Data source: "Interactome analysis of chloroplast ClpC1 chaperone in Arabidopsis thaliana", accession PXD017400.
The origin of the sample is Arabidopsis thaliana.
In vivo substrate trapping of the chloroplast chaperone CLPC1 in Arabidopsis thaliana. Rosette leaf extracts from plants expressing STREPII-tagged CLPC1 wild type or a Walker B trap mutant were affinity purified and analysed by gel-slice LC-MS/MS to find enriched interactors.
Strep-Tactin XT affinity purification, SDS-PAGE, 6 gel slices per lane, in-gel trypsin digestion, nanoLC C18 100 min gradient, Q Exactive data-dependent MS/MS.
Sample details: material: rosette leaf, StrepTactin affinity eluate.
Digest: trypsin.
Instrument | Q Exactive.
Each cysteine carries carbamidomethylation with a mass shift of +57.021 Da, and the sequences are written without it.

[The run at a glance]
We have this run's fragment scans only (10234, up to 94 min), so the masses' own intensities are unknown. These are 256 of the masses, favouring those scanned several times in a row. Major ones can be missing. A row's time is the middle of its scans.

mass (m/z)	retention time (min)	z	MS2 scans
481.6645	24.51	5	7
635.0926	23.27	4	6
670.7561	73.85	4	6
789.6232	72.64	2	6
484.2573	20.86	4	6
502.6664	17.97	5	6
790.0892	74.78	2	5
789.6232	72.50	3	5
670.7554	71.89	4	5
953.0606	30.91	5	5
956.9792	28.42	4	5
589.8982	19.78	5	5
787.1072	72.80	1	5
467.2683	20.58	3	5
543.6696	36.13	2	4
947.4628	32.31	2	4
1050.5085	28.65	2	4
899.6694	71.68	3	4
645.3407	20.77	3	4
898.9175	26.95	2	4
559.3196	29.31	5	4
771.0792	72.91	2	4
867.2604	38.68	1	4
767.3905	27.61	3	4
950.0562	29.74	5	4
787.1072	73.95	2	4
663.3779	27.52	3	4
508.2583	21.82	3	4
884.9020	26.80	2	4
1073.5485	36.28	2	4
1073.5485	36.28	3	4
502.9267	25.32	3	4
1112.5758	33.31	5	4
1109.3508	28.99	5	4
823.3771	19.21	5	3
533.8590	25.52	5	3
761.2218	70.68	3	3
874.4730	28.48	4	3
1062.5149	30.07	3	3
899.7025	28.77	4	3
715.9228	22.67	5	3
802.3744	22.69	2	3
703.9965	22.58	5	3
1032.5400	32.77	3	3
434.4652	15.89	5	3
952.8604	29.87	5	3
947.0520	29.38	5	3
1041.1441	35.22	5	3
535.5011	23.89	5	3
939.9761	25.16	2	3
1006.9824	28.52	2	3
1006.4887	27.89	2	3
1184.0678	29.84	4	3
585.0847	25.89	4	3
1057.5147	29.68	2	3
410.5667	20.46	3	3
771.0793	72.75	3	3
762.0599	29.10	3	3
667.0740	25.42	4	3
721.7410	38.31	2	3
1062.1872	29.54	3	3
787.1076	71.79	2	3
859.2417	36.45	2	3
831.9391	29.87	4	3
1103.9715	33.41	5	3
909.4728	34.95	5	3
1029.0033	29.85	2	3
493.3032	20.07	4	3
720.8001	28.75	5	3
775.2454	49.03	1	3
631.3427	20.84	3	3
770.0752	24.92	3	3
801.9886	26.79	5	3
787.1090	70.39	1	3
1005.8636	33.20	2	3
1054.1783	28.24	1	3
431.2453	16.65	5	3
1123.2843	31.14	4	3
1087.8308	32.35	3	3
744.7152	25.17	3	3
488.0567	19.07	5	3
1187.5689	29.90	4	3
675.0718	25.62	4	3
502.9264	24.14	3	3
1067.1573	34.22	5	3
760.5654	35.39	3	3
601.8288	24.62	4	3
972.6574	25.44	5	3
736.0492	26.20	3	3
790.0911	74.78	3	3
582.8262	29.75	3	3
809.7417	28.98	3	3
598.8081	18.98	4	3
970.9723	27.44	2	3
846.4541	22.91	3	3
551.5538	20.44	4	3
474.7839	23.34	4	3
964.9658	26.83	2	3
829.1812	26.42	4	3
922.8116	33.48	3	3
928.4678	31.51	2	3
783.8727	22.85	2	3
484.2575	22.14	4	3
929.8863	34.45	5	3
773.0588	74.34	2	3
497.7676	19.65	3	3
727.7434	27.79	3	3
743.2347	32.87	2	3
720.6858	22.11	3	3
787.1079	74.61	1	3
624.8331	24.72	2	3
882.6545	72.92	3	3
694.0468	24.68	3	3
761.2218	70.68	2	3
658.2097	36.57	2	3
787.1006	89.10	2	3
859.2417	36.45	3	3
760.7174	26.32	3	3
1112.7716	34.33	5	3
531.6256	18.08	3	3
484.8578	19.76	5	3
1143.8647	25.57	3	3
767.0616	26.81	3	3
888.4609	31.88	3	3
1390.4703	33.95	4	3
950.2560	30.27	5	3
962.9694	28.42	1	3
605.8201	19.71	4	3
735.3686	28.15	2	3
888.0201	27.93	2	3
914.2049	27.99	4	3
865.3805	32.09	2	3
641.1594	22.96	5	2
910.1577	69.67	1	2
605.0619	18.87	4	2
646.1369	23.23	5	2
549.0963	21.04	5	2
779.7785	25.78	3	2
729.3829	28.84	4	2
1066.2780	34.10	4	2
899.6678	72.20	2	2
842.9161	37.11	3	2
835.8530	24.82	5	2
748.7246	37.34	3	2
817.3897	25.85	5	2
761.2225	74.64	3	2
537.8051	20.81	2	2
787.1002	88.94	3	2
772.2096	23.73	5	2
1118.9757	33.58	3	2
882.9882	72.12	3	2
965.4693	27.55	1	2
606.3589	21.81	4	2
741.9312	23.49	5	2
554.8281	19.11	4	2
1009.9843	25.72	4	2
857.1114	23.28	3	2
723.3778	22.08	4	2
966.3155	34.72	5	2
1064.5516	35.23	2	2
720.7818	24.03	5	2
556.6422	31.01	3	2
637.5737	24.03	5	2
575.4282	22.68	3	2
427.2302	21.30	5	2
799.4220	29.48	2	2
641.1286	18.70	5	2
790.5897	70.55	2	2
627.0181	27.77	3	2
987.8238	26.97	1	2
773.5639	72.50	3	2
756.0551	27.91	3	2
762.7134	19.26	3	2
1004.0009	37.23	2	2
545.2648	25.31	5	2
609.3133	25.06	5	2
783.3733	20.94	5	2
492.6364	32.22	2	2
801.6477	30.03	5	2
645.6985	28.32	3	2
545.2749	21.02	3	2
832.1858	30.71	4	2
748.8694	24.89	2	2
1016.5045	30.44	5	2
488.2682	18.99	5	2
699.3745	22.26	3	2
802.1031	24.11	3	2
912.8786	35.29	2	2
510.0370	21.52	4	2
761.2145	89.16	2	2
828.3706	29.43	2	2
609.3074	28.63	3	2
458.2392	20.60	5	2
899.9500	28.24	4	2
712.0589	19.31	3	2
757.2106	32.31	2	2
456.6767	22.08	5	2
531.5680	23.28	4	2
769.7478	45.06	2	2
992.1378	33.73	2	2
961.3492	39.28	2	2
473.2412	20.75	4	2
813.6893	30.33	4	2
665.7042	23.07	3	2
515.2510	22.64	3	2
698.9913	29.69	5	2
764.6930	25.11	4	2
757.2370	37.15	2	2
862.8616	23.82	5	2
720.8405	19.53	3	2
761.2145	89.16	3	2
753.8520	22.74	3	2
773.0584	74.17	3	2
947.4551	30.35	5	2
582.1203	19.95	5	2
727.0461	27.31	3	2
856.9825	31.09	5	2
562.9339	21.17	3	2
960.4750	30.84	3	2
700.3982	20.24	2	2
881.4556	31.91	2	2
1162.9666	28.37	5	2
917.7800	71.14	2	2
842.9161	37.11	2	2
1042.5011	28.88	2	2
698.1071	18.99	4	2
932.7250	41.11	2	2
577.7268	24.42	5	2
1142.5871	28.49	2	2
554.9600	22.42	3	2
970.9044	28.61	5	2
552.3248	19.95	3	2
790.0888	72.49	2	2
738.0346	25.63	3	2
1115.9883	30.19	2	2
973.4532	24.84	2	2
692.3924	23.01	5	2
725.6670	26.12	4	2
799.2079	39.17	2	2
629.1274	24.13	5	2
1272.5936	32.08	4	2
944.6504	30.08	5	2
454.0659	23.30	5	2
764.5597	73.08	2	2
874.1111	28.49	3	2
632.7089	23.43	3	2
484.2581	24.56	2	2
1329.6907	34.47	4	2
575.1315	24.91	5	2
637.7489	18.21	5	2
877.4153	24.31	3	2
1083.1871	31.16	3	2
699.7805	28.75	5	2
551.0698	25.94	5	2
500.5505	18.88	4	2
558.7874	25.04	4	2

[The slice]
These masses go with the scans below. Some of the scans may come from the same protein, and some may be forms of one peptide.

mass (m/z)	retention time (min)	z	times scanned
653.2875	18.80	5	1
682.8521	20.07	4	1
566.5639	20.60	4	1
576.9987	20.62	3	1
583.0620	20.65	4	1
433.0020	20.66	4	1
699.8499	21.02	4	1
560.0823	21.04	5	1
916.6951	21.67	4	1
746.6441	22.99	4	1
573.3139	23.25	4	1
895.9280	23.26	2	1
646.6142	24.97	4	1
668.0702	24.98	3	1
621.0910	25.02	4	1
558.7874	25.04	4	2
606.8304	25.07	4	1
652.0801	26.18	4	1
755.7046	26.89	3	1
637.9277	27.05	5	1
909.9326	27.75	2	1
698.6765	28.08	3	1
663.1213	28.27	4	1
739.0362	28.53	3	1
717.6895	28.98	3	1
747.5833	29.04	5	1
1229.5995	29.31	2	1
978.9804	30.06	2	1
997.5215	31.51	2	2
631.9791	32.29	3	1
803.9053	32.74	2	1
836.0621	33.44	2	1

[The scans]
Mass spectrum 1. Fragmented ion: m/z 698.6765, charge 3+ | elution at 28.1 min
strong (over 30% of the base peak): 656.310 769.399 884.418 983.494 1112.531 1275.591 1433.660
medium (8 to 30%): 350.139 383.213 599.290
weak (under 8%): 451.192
Call: VLFSDVSAYEVDLGTDARH
P(correct): 99%
Next best: n/a
Identified fragments: 383.213 (y3), 599.290 (y5), 656.310 (y6), 769.399 (y7), 884.418 (y8), 983.494 (y9), 1112.531 (y10), 1275.591 (y11), 1433.660 (y13)

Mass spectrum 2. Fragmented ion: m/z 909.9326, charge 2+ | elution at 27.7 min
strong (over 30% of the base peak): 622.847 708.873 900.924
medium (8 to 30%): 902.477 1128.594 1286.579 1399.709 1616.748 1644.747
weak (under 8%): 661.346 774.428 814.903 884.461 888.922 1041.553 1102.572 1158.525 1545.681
Call: [Acetyl]-MNDGDVSRQIQQMVR
P(correct): 99%
Next best: n/a
Identified fragments: 661.346 (y5), 774.428 (y6), 622.847 (y10²⁺), 708.873 (y12²⁺), 1158.525 (b10), 1286.579 (b11), 1545.681 (b13), 1644.747 (b14), 1041.553 (y8-NH3), 1128.594 (y9-NH3), 1399.709 (y12-NH3), 814.903 (y14-NH3²⁺), 1616.748 (a14), 900.924 (precursor-H2O²⁺)

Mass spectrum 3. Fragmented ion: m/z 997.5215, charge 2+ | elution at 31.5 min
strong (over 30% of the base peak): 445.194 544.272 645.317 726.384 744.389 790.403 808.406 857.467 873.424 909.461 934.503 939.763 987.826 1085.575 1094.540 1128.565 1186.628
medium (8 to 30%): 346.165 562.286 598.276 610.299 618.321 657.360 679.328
Call: SNKDVTVILDTPLTYSLD
P(correct): 90%
Next best: n/a
Identified fragments: 598.276 (y5), 808.406 (y7), 909.461 (y8), 544.272 (b5), 645.317 (b6), 744.389 (b7), 857.467 (b8), 1085.575 (b10), 1186.628 (b11), 790.403 (y7-H2O), 726.384 (b7-H2O), 562.286 (int. PLTYS)

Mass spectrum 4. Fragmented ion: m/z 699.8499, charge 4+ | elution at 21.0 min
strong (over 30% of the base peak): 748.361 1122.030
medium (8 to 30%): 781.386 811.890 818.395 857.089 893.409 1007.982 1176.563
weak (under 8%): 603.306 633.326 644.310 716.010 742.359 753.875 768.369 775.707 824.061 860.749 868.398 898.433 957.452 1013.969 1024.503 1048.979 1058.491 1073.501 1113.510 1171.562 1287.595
Call: NIVQVPMTKYSTFPHRSEGDYGAAK
P(correct): 90%
Next best: n/a
Identified fragments: 1287.595 (y12), 644.310 (y12²⁺), 768.369 (y14²⁺), 811.890 (y15²⁺), 893.409 (y16²⁺), 957.452 (y17²⁺), 1007.982 (y18²⁺), 1073.501 (y19²⁺), 716.010 (y19³⁺), 1122.030 (y20²⁺), 748.361 (y20³⁺), 1171.562 (y21²⁺), 781.386 (y21³⁺), 824.061 (y22³⁺), 857.089 (y23³⁺), 1113.510 (y20-NH3²⁺)

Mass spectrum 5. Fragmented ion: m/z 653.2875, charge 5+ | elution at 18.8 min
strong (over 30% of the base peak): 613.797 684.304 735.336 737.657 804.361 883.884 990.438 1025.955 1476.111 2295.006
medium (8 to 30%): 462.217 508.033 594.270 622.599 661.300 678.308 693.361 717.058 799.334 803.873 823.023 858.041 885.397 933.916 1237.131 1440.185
Call: FKGTCVSASNCANVCHNEGFVGGNCRGFR
P(correct): 90%
Next best: n/a
Identified fragments: 462.217 (y8²⁺), 613.797 (y11²⁺), 678.308 (y12²⁺), 735.336 (y13²⁺), 803.873 (y14²⁺), 883.884 (y15²⁺), 990.438 (y17²⁺), 1025.955 (y18²⁺), 684.304 (y18³⁺), 737.657 (y19³⁺), 594.270 (b5)

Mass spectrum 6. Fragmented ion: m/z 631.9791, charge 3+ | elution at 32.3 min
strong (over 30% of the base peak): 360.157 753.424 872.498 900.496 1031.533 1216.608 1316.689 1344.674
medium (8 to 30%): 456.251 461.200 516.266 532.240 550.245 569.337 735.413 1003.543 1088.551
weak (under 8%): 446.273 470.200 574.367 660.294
Call: DALRLPSFMGQQPFDTA
P(correct): 99%
Next best: n/a
Identified fragments: 550.245 (y5), 456.251 (b4), 569.337 (b5), 753.424 (b7), 900.496 (b8), 1031.533 (b9), 516.266 (b9²⁺), 1088.551 (b10), 1216.608 (b11), 1344.674 (b12), 532.240 (y5-H2O), 660.294 (y6-H2O), 735.413 (b7-H2O), 872.498 (a8), 461.200 (int. PFDT)

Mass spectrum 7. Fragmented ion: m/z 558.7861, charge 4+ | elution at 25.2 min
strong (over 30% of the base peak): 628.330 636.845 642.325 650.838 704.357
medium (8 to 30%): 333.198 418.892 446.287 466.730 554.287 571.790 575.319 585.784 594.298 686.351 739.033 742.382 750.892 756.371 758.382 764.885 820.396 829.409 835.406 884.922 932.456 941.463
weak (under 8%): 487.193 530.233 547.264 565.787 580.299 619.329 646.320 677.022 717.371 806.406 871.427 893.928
Call: QFRDVAQERGIPMEELWK
P(correct): 99%
Next best: n/a
Identified fragments: 333.198 (y2), 575.319 (y4), 704.357 (y5), 835.406 (y6), 932.456 (y7), 466.730 (y7²⁺), 758.382 (y12²⁺), 547.264 (b4), 646.320 (b5), 717.371 (b6), 565.787 (b9²⁺), 594.298 (b10²⁺), 650.838 (b11²⁺), 764.885 (b13²⁺), 829.409 (b14²⁺), 893.928 (b15²⁺), 686.351 (y5-H2O), 530.233 (b4-NH3), 628.330 (b5-H2O), 585.784 (b10-NH3²⁺), 642.325 (b11-NH3²⁺), 756.371 (b13-NH3²⁺), 820.396 (b14-H2O²⁺), 884.922 (b15-H2O²⁺), 941.463 (b16-H2O²⁺), 554.287 (precursor-H2O⁴⁺)

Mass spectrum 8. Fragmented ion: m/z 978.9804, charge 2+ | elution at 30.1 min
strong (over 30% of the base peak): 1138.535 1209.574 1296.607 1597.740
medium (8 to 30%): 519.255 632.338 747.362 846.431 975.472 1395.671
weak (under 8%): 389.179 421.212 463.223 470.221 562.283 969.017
Compared with scan 1, the neutral mass is about 137.06 Da lighter. Moved by the same mass: that scan's y6 to 519.255 (y5 here), y7 to 632.338 (y6 here), y8 to 747.362 (y7 here), y9 to 846.431 (y8 here), y10 to 975.472 (y9 here).
Call: VLFSDVSAYEVDLGTDAR
P(correct): 99%
Next best: n/a
Identified fragments: 519.255 (y5), 632.338 (y6), 747.362 (y7), 846.431 (y8), 975.472 (y9), 1138.535 (y10), 1209.574 (y11), 1296.607 (y12), 1395.671 (y13), 1597.740 (y15), 562.283 (b5)

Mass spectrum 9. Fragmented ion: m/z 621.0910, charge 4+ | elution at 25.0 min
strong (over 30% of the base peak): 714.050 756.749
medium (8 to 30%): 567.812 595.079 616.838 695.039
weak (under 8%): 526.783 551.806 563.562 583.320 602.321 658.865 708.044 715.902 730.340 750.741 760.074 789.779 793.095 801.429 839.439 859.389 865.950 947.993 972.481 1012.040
Call: NVKGPVREGDILTLLESEREAR
P(correct): 90%
Next best: n/a
Identified fragments: 602.321 (y10²⁺), 658.865 (y11²⁺), 801.429 (y14²⁺), 865.950 (y15²⁺), 695.039 (y18³⁺), 714.050 (y19³⁺), 756.749 (y20³⁺), 567.812 (y20⁴⁺), 789.779 (y21³⁺), 526.783 (b10²⁺), 583.320 (b11²⁺), 859.389 (y7-NH3), 972.481 (y8-NH3), 616.838 (precursor-NH3⁴⁺)

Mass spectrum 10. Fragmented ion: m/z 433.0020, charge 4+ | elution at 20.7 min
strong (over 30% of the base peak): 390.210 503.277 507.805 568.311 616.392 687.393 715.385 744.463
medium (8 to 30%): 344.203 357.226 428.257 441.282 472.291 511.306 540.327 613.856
Call: SRLPGGFAAQKIIGTGR
P(correct): 99%
Next best: n/a
Identified fragments: 390.210 (y4), 744.463 (y7), 472.291 (y9²⁺), 507.805 (y10²⁺), 357.226 (b3), 511.306 (b5), 568.311 (b6), 715.385 (b7), 613.856 (b12²⁺), 428.257 (y8-NH3²⁺), 540.327 (a6), 687.393 (a7), 441.282 (int. AQKI)

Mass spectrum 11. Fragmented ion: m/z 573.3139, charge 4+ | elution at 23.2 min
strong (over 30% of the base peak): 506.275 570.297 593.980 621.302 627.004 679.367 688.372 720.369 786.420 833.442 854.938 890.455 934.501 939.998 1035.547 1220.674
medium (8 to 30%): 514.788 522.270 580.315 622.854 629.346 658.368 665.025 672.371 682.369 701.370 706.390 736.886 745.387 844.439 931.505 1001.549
Call: NIAIVAHVDHGKTTLVDSMLR
P(correct): 99%
Next best: n/a
Identified fragments: 506.275 (y4), 621.302 (y5), 720.369 (y6), 833.442 (y7), 934.501 (y8), 1035.547 (y9), 1220.674 (y11), 679.367 (y12²⁺), 736.886 (y13²⁺), 786.420 (y14²⁺), 854.938 (y15²⁺), 570.297 (y15³⁺), 890.455 (y16²⁺), 593.980 (y16³⁺), 939.998 (y17²⁺), 627.004 (y17³⁺), 688.372 (y19³⁺)

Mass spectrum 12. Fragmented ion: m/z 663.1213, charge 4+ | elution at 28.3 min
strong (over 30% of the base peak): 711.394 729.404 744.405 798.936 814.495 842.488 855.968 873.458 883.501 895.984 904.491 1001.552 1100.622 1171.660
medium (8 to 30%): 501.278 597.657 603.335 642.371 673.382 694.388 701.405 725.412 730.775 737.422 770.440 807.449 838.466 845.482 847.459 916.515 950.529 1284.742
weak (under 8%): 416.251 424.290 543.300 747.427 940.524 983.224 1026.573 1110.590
Call: WRTVVSIPNGPSALAVKEAAWGLAR
P(correct): 99%
Next best: n/a
Identified fragments: 673.382 (y6), 744.405 (y7), 873.458 (y8), 1001.552 (y9), 501.278 (y9²⁺), 1100.622 (y10), 1171.660 (y11), 1284.742 (y12), 770.440 (y15²⁺), 798.936 (y16²⁺), 855.968 (y17²⁺), 904.491 (y18²⁺), 603.335 (y18³⁺), 543.300 (b4), 642.371 (b5), 729.404 (b6), 842.488 (b7), 1110.590 (b10), 847.459 (y17-NH3²⁺), 895.984 (y18-NH3²⁺), 711.394 (b6-H2O), 701.405 (a6), 814.495 (a7)

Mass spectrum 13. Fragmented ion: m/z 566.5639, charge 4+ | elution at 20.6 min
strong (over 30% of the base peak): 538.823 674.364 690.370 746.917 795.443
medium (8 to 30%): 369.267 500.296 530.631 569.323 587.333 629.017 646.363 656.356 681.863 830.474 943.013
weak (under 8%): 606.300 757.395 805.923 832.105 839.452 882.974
Call: RVIMSSPLSTDLRQKYNVR
P(correct): 90%
Next best: n/a
Identified fragments: 538.823 (y8²⁺), 690.370 (y11²⁺), 746.917 (y12²⁺), 795.443 (y13²⁺), 530.631 (y13³⁺), 369.267 (b3), 500.296 (b4), 587.333 (b5), 674.364 (b6), 681.863 (y11-NH3²⁺), 569.323 (b5-H2O), 656.356 (b6-H2O)

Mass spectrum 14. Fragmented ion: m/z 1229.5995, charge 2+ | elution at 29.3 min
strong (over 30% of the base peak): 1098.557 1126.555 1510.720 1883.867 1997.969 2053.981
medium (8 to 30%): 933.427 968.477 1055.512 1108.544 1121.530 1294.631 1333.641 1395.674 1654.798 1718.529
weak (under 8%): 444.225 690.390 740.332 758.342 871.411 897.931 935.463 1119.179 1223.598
Call: YVLTGRYDSAPATDGSGTALGWTV
P(correct): 90%
Next best: n/a
Identified fragments: 690.390 (b6), 968.477 (b8), 1055.512 (b9), 1126.555 (b10), 1223.598 (b11), 1294.631 (b12), 1395.674 (b13), 1510.720 (b14), 1654.798 (b16), 1883.867 (b19), 2053.981 (b21), 444.225 (y4-H2O), 1108.544 (b10-H2O), 897.931 (b18-H2O²⁺), 933.427 (b19-H2O²⁺), 1098.557 (a10)

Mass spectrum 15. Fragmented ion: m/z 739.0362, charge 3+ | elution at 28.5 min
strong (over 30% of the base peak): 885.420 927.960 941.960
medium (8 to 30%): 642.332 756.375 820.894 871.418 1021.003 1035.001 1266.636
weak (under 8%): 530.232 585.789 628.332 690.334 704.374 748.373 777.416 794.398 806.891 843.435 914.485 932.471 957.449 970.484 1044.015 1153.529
Relative to scan 7, this peptide measures about 17.03 Da lighter. Recurring here: scan 7's y5 and y7. Shifted by that mass, divided by the ion's charge: that scan's b4 to 530.232, b10²⁺ to 585.789, b11²⁺ to 642.332, b13²⁺ to 756.375, b14²⁺ to 820.894.
Call: [Gln->pyro-Glu]-QFRDVAQERGIPMEELWK
P(correct): 99%
Next best: n/a
Identified fragments: 704.374 (y5), 932.471 (y7), 843.435 (y14²⁺), 530.232 (b4), 957.449 (b8), 585.789 (b10²⁺), 642.332 (b11²⁺), 756.375 (b13²⁺), 820.894 (b14²⁺), 885.420 (b15²⁺), 941.960 (b16²⁺), 1035.001 (b17²⁺), 970.484 (y16-NH3²⁺), 1044.015 (y17-NH3²⁺), 1153.529 (b10-NH3), 1266.636 (b11-NH3)

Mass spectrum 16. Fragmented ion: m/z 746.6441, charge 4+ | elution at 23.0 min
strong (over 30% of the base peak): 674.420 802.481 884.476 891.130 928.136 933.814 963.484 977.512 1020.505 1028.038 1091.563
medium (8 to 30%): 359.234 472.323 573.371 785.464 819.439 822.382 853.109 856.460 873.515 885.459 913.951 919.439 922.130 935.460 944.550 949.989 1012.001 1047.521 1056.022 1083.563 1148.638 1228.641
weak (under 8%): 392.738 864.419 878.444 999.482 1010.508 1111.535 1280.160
Call: ALQNTCLKTWGGRPENVNAAQTTLLAR
P(correct): 99%
Next best: n/a
Identified fragments: 472.323 (y4), 573.371 (y5), 674.420 (y6), 802.481 (y7), 873.515 (y8), 944.550 (y9), 884.476 (y17²⁺), 977.512 (y18²⁺), 1028.038 (y19²⁺), 1148.638 (y21²⁺), 1228.641 (y22²⁺), 819.439 (y22³⁺), 853.109 (y23³⁺), 891.130 (y24³⁺), 933.814 (y25³⁺), 913.951 (b16²⁺), 963.484 (b17²⁺), 1020.505 (b18²⁺), 1056.022 (b19²⁺), 392.738 (y7-H2O²⁺), 1083.563 (y20-NH3²⁺), 1012.001 (b18-NH3²⁺), 1047.521 (b19-NH3²⁺)

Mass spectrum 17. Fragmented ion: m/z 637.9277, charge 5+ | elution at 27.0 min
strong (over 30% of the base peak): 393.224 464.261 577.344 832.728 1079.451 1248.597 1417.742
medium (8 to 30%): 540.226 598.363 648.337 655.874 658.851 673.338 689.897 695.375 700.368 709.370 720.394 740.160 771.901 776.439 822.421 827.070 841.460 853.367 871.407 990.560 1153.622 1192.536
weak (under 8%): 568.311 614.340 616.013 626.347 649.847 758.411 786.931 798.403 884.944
Call: AGVKEYKLTYYTPEYETKDTDILAAFR
P(correct): 90%
Next best: n/a
Identified fragments: 393.224 (y3), 464.261 (y4), 577.344 (y5), 771.901 (y13²⁺), 884.944 (y15²⁺), 648.337 (b6), 776.439 (b7), 990.560 (b9), 1153.622 (b10), 658.851 (b11²⁺), 1417.742 (b12), 709.370 (b12²⁺), 822.421 (b14²⁺), 1248.597 (b21²⁺), 832.728 (b21³⁺), 758.411 (b7-H2O), 568.311 (b10-H2O²⁺), 649.847 (b11-H2O²⁺), 700.368 (b12-H2O²⁺)

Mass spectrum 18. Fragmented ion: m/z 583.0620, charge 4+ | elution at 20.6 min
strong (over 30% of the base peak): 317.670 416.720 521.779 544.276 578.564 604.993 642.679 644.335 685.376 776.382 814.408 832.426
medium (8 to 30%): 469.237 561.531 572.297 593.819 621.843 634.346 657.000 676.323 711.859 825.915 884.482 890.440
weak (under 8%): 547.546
Call: SGMKIGRIEDVTPIPTDSTRR
P(correct): 90%
Next best: n/a
Identified fragments: 317.670 (y5²⁺), 832.426 (y7), 416.720 (y7²⁺), 521.779 (y9²⁺), 621.843 (y11²⁺), 604.993 (y16³⁺), 642.679 (y17³⁺), 685.376 (y18³⁺), 544.276 (b10²⁺), 593.819 (b11²⁺), 644.335 (b12²⁺), 814.408 (y7-H2O), 578.564 (precursor-H2O⁴⁺)

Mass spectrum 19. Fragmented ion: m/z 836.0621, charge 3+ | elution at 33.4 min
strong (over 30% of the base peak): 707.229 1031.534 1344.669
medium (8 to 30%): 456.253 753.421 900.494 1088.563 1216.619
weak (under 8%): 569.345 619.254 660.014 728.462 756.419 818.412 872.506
Against scan 6, the neutral mass is about 612.25 Da heavier. Shared peaks include that scan's b4, b5, b7, b8, b9, b10, b11 and b12.
Call: DALRLPSFMGQQPFDTASYYAQ
P(correct): 90%
Next best: n/a
Identified fragments: 456.253 (b4), 569.345 (b5), 753.421 (b7), 900.494 (b8), 1031.534 (b9), 1088.563 (b10), 1216.619 (b11), 1344.669 (b12)

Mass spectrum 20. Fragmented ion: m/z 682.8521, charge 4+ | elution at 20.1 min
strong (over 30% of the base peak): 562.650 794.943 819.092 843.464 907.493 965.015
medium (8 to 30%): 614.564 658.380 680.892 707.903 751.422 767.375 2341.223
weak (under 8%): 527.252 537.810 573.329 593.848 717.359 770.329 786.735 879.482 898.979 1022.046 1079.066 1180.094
Call: SSVPSNN[Deamidated]IDGAPSSVELSKNRVAVGSR
P(correct): 65%
Next best: SSVPSN[Deamidated]NIDGAPSSVELSKNRVAVGSR (10%); other (25%)
Too few site-determining ions to place the modification firmly.
Identified fragments (best match): 593.848 (y11²⁺), 658.380 (y12²⁺), 707.903 (y13²⁺), 751.422 (y14²⁺), 794.943 (y15²⁺), 843.464 (y16²⁺), 562.650 (y16³⁺), 907.493 (y18²⁺), 965.015 (y19²⁺), 1079.066 (y21²⁺), 786.735 (y23³⁺), 819.092 (y24³⁺), 614.564 (y24⁴⁺), 898.979 (y18-NH3²⁺)

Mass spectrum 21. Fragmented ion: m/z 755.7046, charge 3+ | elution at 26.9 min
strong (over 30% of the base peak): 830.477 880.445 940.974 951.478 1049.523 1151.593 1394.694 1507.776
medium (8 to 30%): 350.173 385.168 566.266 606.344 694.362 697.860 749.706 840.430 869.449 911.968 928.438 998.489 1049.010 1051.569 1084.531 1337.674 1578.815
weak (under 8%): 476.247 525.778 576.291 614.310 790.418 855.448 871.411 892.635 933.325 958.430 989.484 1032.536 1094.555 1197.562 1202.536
Call: PATDGSGTALGWTVAWKNNYR
P(correct): 99%
Next best: n/a
Identified fragments: 566.266 (y4), 694.362 (y5), 880.445 (y6), 951.478 (y7), 476.247 (y7²⁺), 525.778 (y8²⁺), 1151.593 (y9), 576.291 (y9²⁺), 1337.674 (y10), 1394.694 (y11), 697.860 (y11²⁺), 1507.776 (y12), 1578.815 (y13), 840.430 (y14²⁺), 940.974 (y17²⁺), 998.489 (y18²⁺), 1049.010 (y19²⁺), 1084.531 (y20²⁺), 385.168 (b4), 871.411 (b10), 928.438 (b11), 989.484 (y18-H2O²⁺), 1197.562 (b13-H2O), 749.706 (precursor-H2O³⁺)

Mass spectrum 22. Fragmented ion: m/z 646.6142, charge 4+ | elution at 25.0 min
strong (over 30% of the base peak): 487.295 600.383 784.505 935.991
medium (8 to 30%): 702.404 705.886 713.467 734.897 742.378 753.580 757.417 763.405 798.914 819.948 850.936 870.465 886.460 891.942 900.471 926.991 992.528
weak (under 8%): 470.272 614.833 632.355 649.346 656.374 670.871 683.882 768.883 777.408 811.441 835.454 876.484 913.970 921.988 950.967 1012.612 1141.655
Call: MTLDFHTNKKILEEVAIIPSKR
P(correct): 90%
Next best: n/a
Identified fragments: 487.295 (y4), 600.383 (y5), 713.467 (y6), 784.505 (y7), 1012.612 (y9), 1141.655 (y10), 850.936 (b14²⁺), 900.471 (b15²⁺), 935.991 (b16²⁺), 992.528 (b17²⁺), 470.272 (y4-NH3), 777.408 (b13-H2O²⁺), 926.991 (b16-H2O²⁺)

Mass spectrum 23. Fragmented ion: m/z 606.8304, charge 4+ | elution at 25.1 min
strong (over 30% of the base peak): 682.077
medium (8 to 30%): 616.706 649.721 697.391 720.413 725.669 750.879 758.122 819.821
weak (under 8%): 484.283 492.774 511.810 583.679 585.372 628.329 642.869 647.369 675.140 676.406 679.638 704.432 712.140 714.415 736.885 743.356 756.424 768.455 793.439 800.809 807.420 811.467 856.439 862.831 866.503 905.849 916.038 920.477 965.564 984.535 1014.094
Call: IRITDSSQQRWEIPETVIPR
P(correct): 60%
Next best: other (40%)
Identified fragments: 585.372 (y5), 714.415 (y6), 811.467 (y7), 750.879 (b12²⁺), 807.420 (b13²⁺), 920.477 (b15²⁺), 697.391 (y6-NH3)

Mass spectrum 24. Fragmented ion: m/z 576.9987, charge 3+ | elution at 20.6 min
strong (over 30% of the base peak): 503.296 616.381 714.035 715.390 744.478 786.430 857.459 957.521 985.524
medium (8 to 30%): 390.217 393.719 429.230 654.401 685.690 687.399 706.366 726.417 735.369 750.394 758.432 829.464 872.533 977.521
The same neutral mass as scan 10, at another charge and at about the same time. Recurring here: scan 10's b7, y4 and y7.
Call: SRLPGGFAAQKIIGTGR
P(correct): 90%
Next best: n/a
Identified fragments: 390.217 (y4), 503.296 (y5), 616.381 (y6), 744.478 (y7), 872.533 (y8), 715.390 (b7), 786.430 (b8), 393.719 (b8²⁺), 857.459 (b9), 429.230 (b9²⁺), 985.524 (b10), 687.399 (a7), 758.432 (a8)

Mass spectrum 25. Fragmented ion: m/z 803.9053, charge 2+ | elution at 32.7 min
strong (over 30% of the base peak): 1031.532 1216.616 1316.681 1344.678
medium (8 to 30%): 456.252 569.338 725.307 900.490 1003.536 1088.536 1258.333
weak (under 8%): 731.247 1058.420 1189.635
Compared with scan 6, the neutral mass is about 287.12 Da lighter. Shared peaks include scan 6's b4, b5, b8, b9, b10, b11 and b12.
Call: DALRLPSFMGQQPF
P(correct): 99%
Next best: n/a
Identified fragments: 456.252 (b4), 569.338 (b5), 900.490 (b8), 1031.532 (b9), 1088.536 (b10), 1216.616 (b11), 1344.678 (b12), 1003.536 (a9), 1316.681 (a12)

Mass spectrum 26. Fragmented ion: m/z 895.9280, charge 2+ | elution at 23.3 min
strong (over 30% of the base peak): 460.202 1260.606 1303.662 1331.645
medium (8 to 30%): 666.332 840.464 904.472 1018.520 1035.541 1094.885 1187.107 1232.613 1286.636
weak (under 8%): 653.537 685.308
Call: VGMRFAELNQNAPTQD
P(correct): 90%
Next best: n/a
Identified fragments: 460.202 (y4), 904.472 (b8), 1018.520 (b9), 1260.606 (b11), 1331.645 (b12), 666.332 (b12²⁺), 1232.613 (a11), 1303.662 (a12)

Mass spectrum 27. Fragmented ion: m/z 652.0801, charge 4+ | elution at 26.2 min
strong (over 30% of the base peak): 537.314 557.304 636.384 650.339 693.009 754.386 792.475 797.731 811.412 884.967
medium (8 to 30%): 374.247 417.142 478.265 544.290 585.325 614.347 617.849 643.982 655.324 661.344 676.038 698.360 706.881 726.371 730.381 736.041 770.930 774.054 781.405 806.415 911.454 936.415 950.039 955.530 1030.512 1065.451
Call: [Acetyl]-MDQYEKVEKIGEGTYGVVYKAR
P(correct): 98%
Next best: n/a
Identified fragments: 374.247 (y3), 537.314 (y4), 636.384 (y5), 792.475 (y7), 955.530 (y8), 478.265 (y8²⁺), 557.304 (y10²⁺), 650.339 (y12²⁺), 706.881 (y13²⁺), 770.930 (y14²⁺), 884.967 (y16²⁺), 676.038 (y18³⁺), 730.381 (y19³⁺), 811.412 (y21³⁺), 417.142 (b3), 936.415 (b7), 1065.451 (b8), 698.360 (y13-NH3²⁺)

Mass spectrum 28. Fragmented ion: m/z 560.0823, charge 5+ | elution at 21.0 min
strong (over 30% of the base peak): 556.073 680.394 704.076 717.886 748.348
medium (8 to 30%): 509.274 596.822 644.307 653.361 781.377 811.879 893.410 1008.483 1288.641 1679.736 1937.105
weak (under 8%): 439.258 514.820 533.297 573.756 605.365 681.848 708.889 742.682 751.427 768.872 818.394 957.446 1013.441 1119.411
The same neutral mass as scan 4, in a different charge state and at about the same time. Shared peaks include scan 4's y12²⁺, y15²⁺, y16²⁺, y17²⁺, y20³⁺ and y21³⁺.
Call: NIVQVPMTKYSTFPHRSEGDYGAAK
P(correct): 90%
Next best: n/a
Identified fragments: 509.274 (y5), 644.307 (y12²⁺), 811.879 (y15²⁺), 893.410 (y16²⁺), 957.446 (y17²⁺), 748.348 (y20³⁺), 781.377 (y21³⁺), 681.848 (b12²⁺)

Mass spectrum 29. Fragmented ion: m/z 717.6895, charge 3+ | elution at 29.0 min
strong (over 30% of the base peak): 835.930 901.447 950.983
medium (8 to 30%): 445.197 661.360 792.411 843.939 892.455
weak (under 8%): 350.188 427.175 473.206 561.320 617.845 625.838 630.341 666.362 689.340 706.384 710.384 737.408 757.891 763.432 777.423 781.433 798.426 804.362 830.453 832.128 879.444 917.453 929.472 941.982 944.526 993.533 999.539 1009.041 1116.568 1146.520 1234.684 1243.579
Call: SYVMSFDAETLQRYATIR
P(correct): 90%
Next best: n/a
Identified fragments: 561.320 (y9²⁺), 625.838 (y10²⁺), 661.360 (y11²⁺), 792.411 (y13²⁺), 835.930 (y14²⁺), 901.447 (y15²⁺), 950.983 (y16²⁺), 892.455 (y15-H2O²⁺), 941.982 (y16-H2O²⁺)

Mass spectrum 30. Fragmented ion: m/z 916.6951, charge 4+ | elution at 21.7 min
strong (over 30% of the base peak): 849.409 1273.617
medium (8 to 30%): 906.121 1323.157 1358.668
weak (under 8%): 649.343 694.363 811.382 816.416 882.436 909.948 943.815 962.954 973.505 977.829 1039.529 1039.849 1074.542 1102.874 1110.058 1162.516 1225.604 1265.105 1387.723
Call: GSGASSTGETLAVPTEASDKSVEDATPSAEATSRLQR
P(correct): 90%
Next best: n/a
Identified fragments: 1387.723 (y13), 694.363 (y13²⁺), 816.416 (y15²⁺), 973.505 (y18²⁺), 649.343 (y18³⁺), 1074.542 (y20²⁺), 1110.058 (y21²⁺), 1273.617 (y24²⁺), 849.409 (y24³⁺), 1323.157 (y25²⁺), 882.436 (y25³⁺), 1358.668 (y26²⁺), 906.121 (y26³⁺), 943.815 (y27³⁺), 1039.529 (y30³⁺), 1265.105 (y24-NH3²⁺)

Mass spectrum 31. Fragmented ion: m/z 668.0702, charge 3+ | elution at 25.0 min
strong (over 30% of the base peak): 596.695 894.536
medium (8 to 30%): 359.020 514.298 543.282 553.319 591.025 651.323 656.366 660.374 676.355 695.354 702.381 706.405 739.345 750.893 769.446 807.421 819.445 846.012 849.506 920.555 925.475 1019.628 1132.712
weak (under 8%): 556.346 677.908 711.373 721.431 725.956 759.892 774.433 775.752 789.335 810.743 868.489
Call: TLPDTTKLIVAKNTLVFK
P(correct): 90%
Next best: n/a
Identified fragments: 721.431 (y6), 920.555 (y8), 1019.628 (y9), 1132.712 (y10), 846.012 (y15²⁺), 894.536 (y16²⁺), 596.695 (y16³⁺), 543.282 (int. PDTTK), 656.366 (int. PDTTKL)

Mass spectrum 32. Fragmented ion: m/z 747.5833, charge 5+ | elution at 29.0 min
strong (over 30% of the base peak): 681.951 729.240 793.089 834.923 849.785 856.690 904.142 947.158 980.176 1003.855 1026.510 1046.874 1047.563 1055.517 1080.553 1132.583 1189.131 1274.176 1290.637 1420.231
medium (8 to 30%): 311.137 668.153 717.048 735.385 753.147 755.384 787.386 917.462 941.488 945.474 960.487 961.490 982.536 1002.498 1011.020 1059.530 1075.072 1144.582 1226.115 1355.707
Call: YFSPTEAVEYGIIDKVVYNERGSQDRGVVSDLK
P(correct): 90%
Next best: n/a
Identified fragments: 961.490 (y17²⁺), 1011.020 (y18²⁺), 1075.072 (y19²⁺), 717.048 (y19³⁺), 1132.583 (y20²⁺), 755.384 (y20³⁺), 1189.131 (y21²⁺), 793.089 (y21³⁺), 1274.176 (y23²⁺), 849.785 (y23³⁺), 1355.707 (y24²⁺), 904.142 (y24³⁺), 1420.231 (y25²⁺), 947.158 (y25³⁺), 980.176 (y26³⁺), 1003.855 (y27³⁺), 1046.874 (y28³⁺), 1080.553 (y29³⁺), 311.137 (b2), 1002.498 (y18-NH3²⁺)

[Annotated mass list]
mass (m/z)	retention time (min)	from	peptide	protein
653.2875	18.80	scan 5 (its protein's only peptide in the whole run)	FKGTCVSASNCANVCHNEGFVGGNCRGFR	PDF2.2 (rests on one peptide)
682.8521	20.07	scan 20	SSVPSNN[Deamidated]IDGAPSSVELSKNRVAVGSR (uncertain)	Flocculation protein (DUF1296) (Q0WUY5), if the peptide is right
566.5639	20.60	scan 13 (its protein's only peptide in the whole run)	RVIMSSPLSTDLRQKYNVR	RPL26A (rests on one peptide)
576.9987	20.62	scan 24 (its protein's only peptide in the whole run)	SRLPGGFAAQKIIGTGR	RPS9 (rests on one peptide)
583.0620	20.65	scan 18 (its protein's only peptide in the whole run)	SGMKIGRIEDVTPIPTDSTRR	RPS14A (or a close relative) (rests on one peptide)
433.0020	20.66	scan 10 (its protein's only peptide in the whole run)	SRLPGGFAAQKIIGTGR	RPS9 (rests on one peptide)
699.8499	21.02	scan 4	NIVQVPMTKYSTFPHRSEGDYGAAK	rps5
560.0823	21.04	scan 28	NIVQVPMTKYSTFPHRSEGDYGAAK	rps5
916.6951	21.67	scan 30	GSGASSTGETLAVPTEASDKSVEDATPSAEATSRLQR	Flocculation protein (DUF1296) (Q0WUY5)
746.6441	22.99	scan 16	ALQNTCLKTWGGRPENVNAAQTTLLAR	FBA2
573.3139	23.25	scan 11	NIAIVAHVDHGKTTLVDSMLR	SVR3
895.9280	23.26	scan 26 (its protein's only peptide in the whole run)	VGMRFAELNQNAPTQD	TIM9 (rests on one peptide)
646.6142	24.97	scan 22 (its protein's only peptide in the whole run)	MTLDFHTNKKILEEVAIIPSKR	RPS17A (or a close relative) (rests on one peptide)
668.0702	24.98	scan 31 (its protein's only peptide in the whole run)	TLPDTTKLIVAKNTLVFK	RPL10 (rests on one peptide)
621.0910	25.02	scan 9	NVKGPVREGDILTLLESEREAR	RPS28A
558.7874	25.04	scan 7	QFRDVAQERGIPMEELWK	rps5
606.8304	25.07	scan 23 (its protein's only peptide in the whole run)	IRITDSSQQRWEIPETVIPR (uncertain)	Maltase (A0A7G2FDZ4), if the peptide is right (rests on one peptide)
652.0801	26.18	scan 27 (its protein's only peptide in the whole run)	[Acetyl]-MDQYEKVEKIGEGTYGVVYKAR	CDKA-1 (rests on one peptide)
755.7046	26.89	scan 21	PATDGSGTALGWTVAWKNNYR	Streptavidin (P22629) of Streptomyces avidinii, a contaminant
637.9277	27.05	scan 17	AGVKEYKLTYYTPEYETKDTDILAAFR	rbcL
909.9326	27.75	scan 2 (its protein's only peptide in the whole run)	[Acetyl]-MNDGDVSRQIQQMVR	VHA-E1 (rests on one peptide)
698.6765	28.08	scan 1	VLFSDVSAYEVDLGTDARH	CPN10-2
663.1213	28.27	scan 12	WRTVVSIPNGPSALAVKEAAWGLAR	FBA2 (or a close relative)
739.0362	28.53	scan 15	[Gln->pyro-Glu]-QFRDVAQERGIPMEELWK	rps5
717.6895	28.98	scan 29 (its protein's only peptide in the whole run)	SYVMSFDAETLQRYATIR	At3g17800 (rests on one peptide)
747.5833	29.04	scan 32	YFSPTEAVEYGIIDKVVYNERGSQDRGVVSDLK	CLPR4
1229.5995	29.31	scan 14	YVLTGRYDSAPATDGSGTALGWTV	Streptavidin (P22629) of Streptomyces avidinii, a contaminant
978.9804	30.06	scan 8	VLFSDVSAYEVDLGTDAR	CPN10-2
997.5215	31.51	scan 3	SNKDVTVILDTPLTYSLD	SVR3
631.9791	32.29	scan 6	DALRLPSFMGQQPFDTA	Flocculation protein (DUF1296) (Q0WUY5)
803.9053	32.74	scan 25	DALRLPSFMGQQPF	Flocculation protein (DUF1296) (Q0WUY5)
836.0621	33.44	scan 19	DALRLPSFMGQQPFDTASYYAQ	Flocculation protein (DUF1296) (Q0WUY5)

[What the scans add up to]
- Scans 1 and 8: 2 peptides of 10 kDa chaperonin 2, chloroplastic (CPN10-2, O80504). These scans cover residues 108-126 of its 139 residues.
- Scans 3 and 11: 2 peptides of Putative elongation factor TypA-like SVR3, chloroplastic (SVR3, F4K410). These scans cover residues 84-104 and 625-642 of its 675 residues.
- Scans 4, 7, 15 and 28: 2 peptides of Small ribosomal subunit protein uS5c (rps5, P93014). These scans cover residues 206-230 and 286-303 of its 303 residues.
- Scans 6, 19, 25 and 30: 4 peptides of Flocculation protein (DUF1296) (At3g07660, Q0WUY5). These scans cover residues 321-357 and 520-541 of its 841 residues. Scan 20 may belong here too.
- Scans 12 and 16: 2 peptides of Fructose-bisphosphate aldolase 2, chloroplastic (FBA2, Q944G9). These scans cover residues 186-210 and 340-366 of its 398 residues. 1 of the peptides could also come from a close relative.
- Scans 14 and 21: 2 peptides of Streptavidin (P22629, Streptomyces avidinii), a common contaminant. These scans cover residues 78-108 of its 183 residues.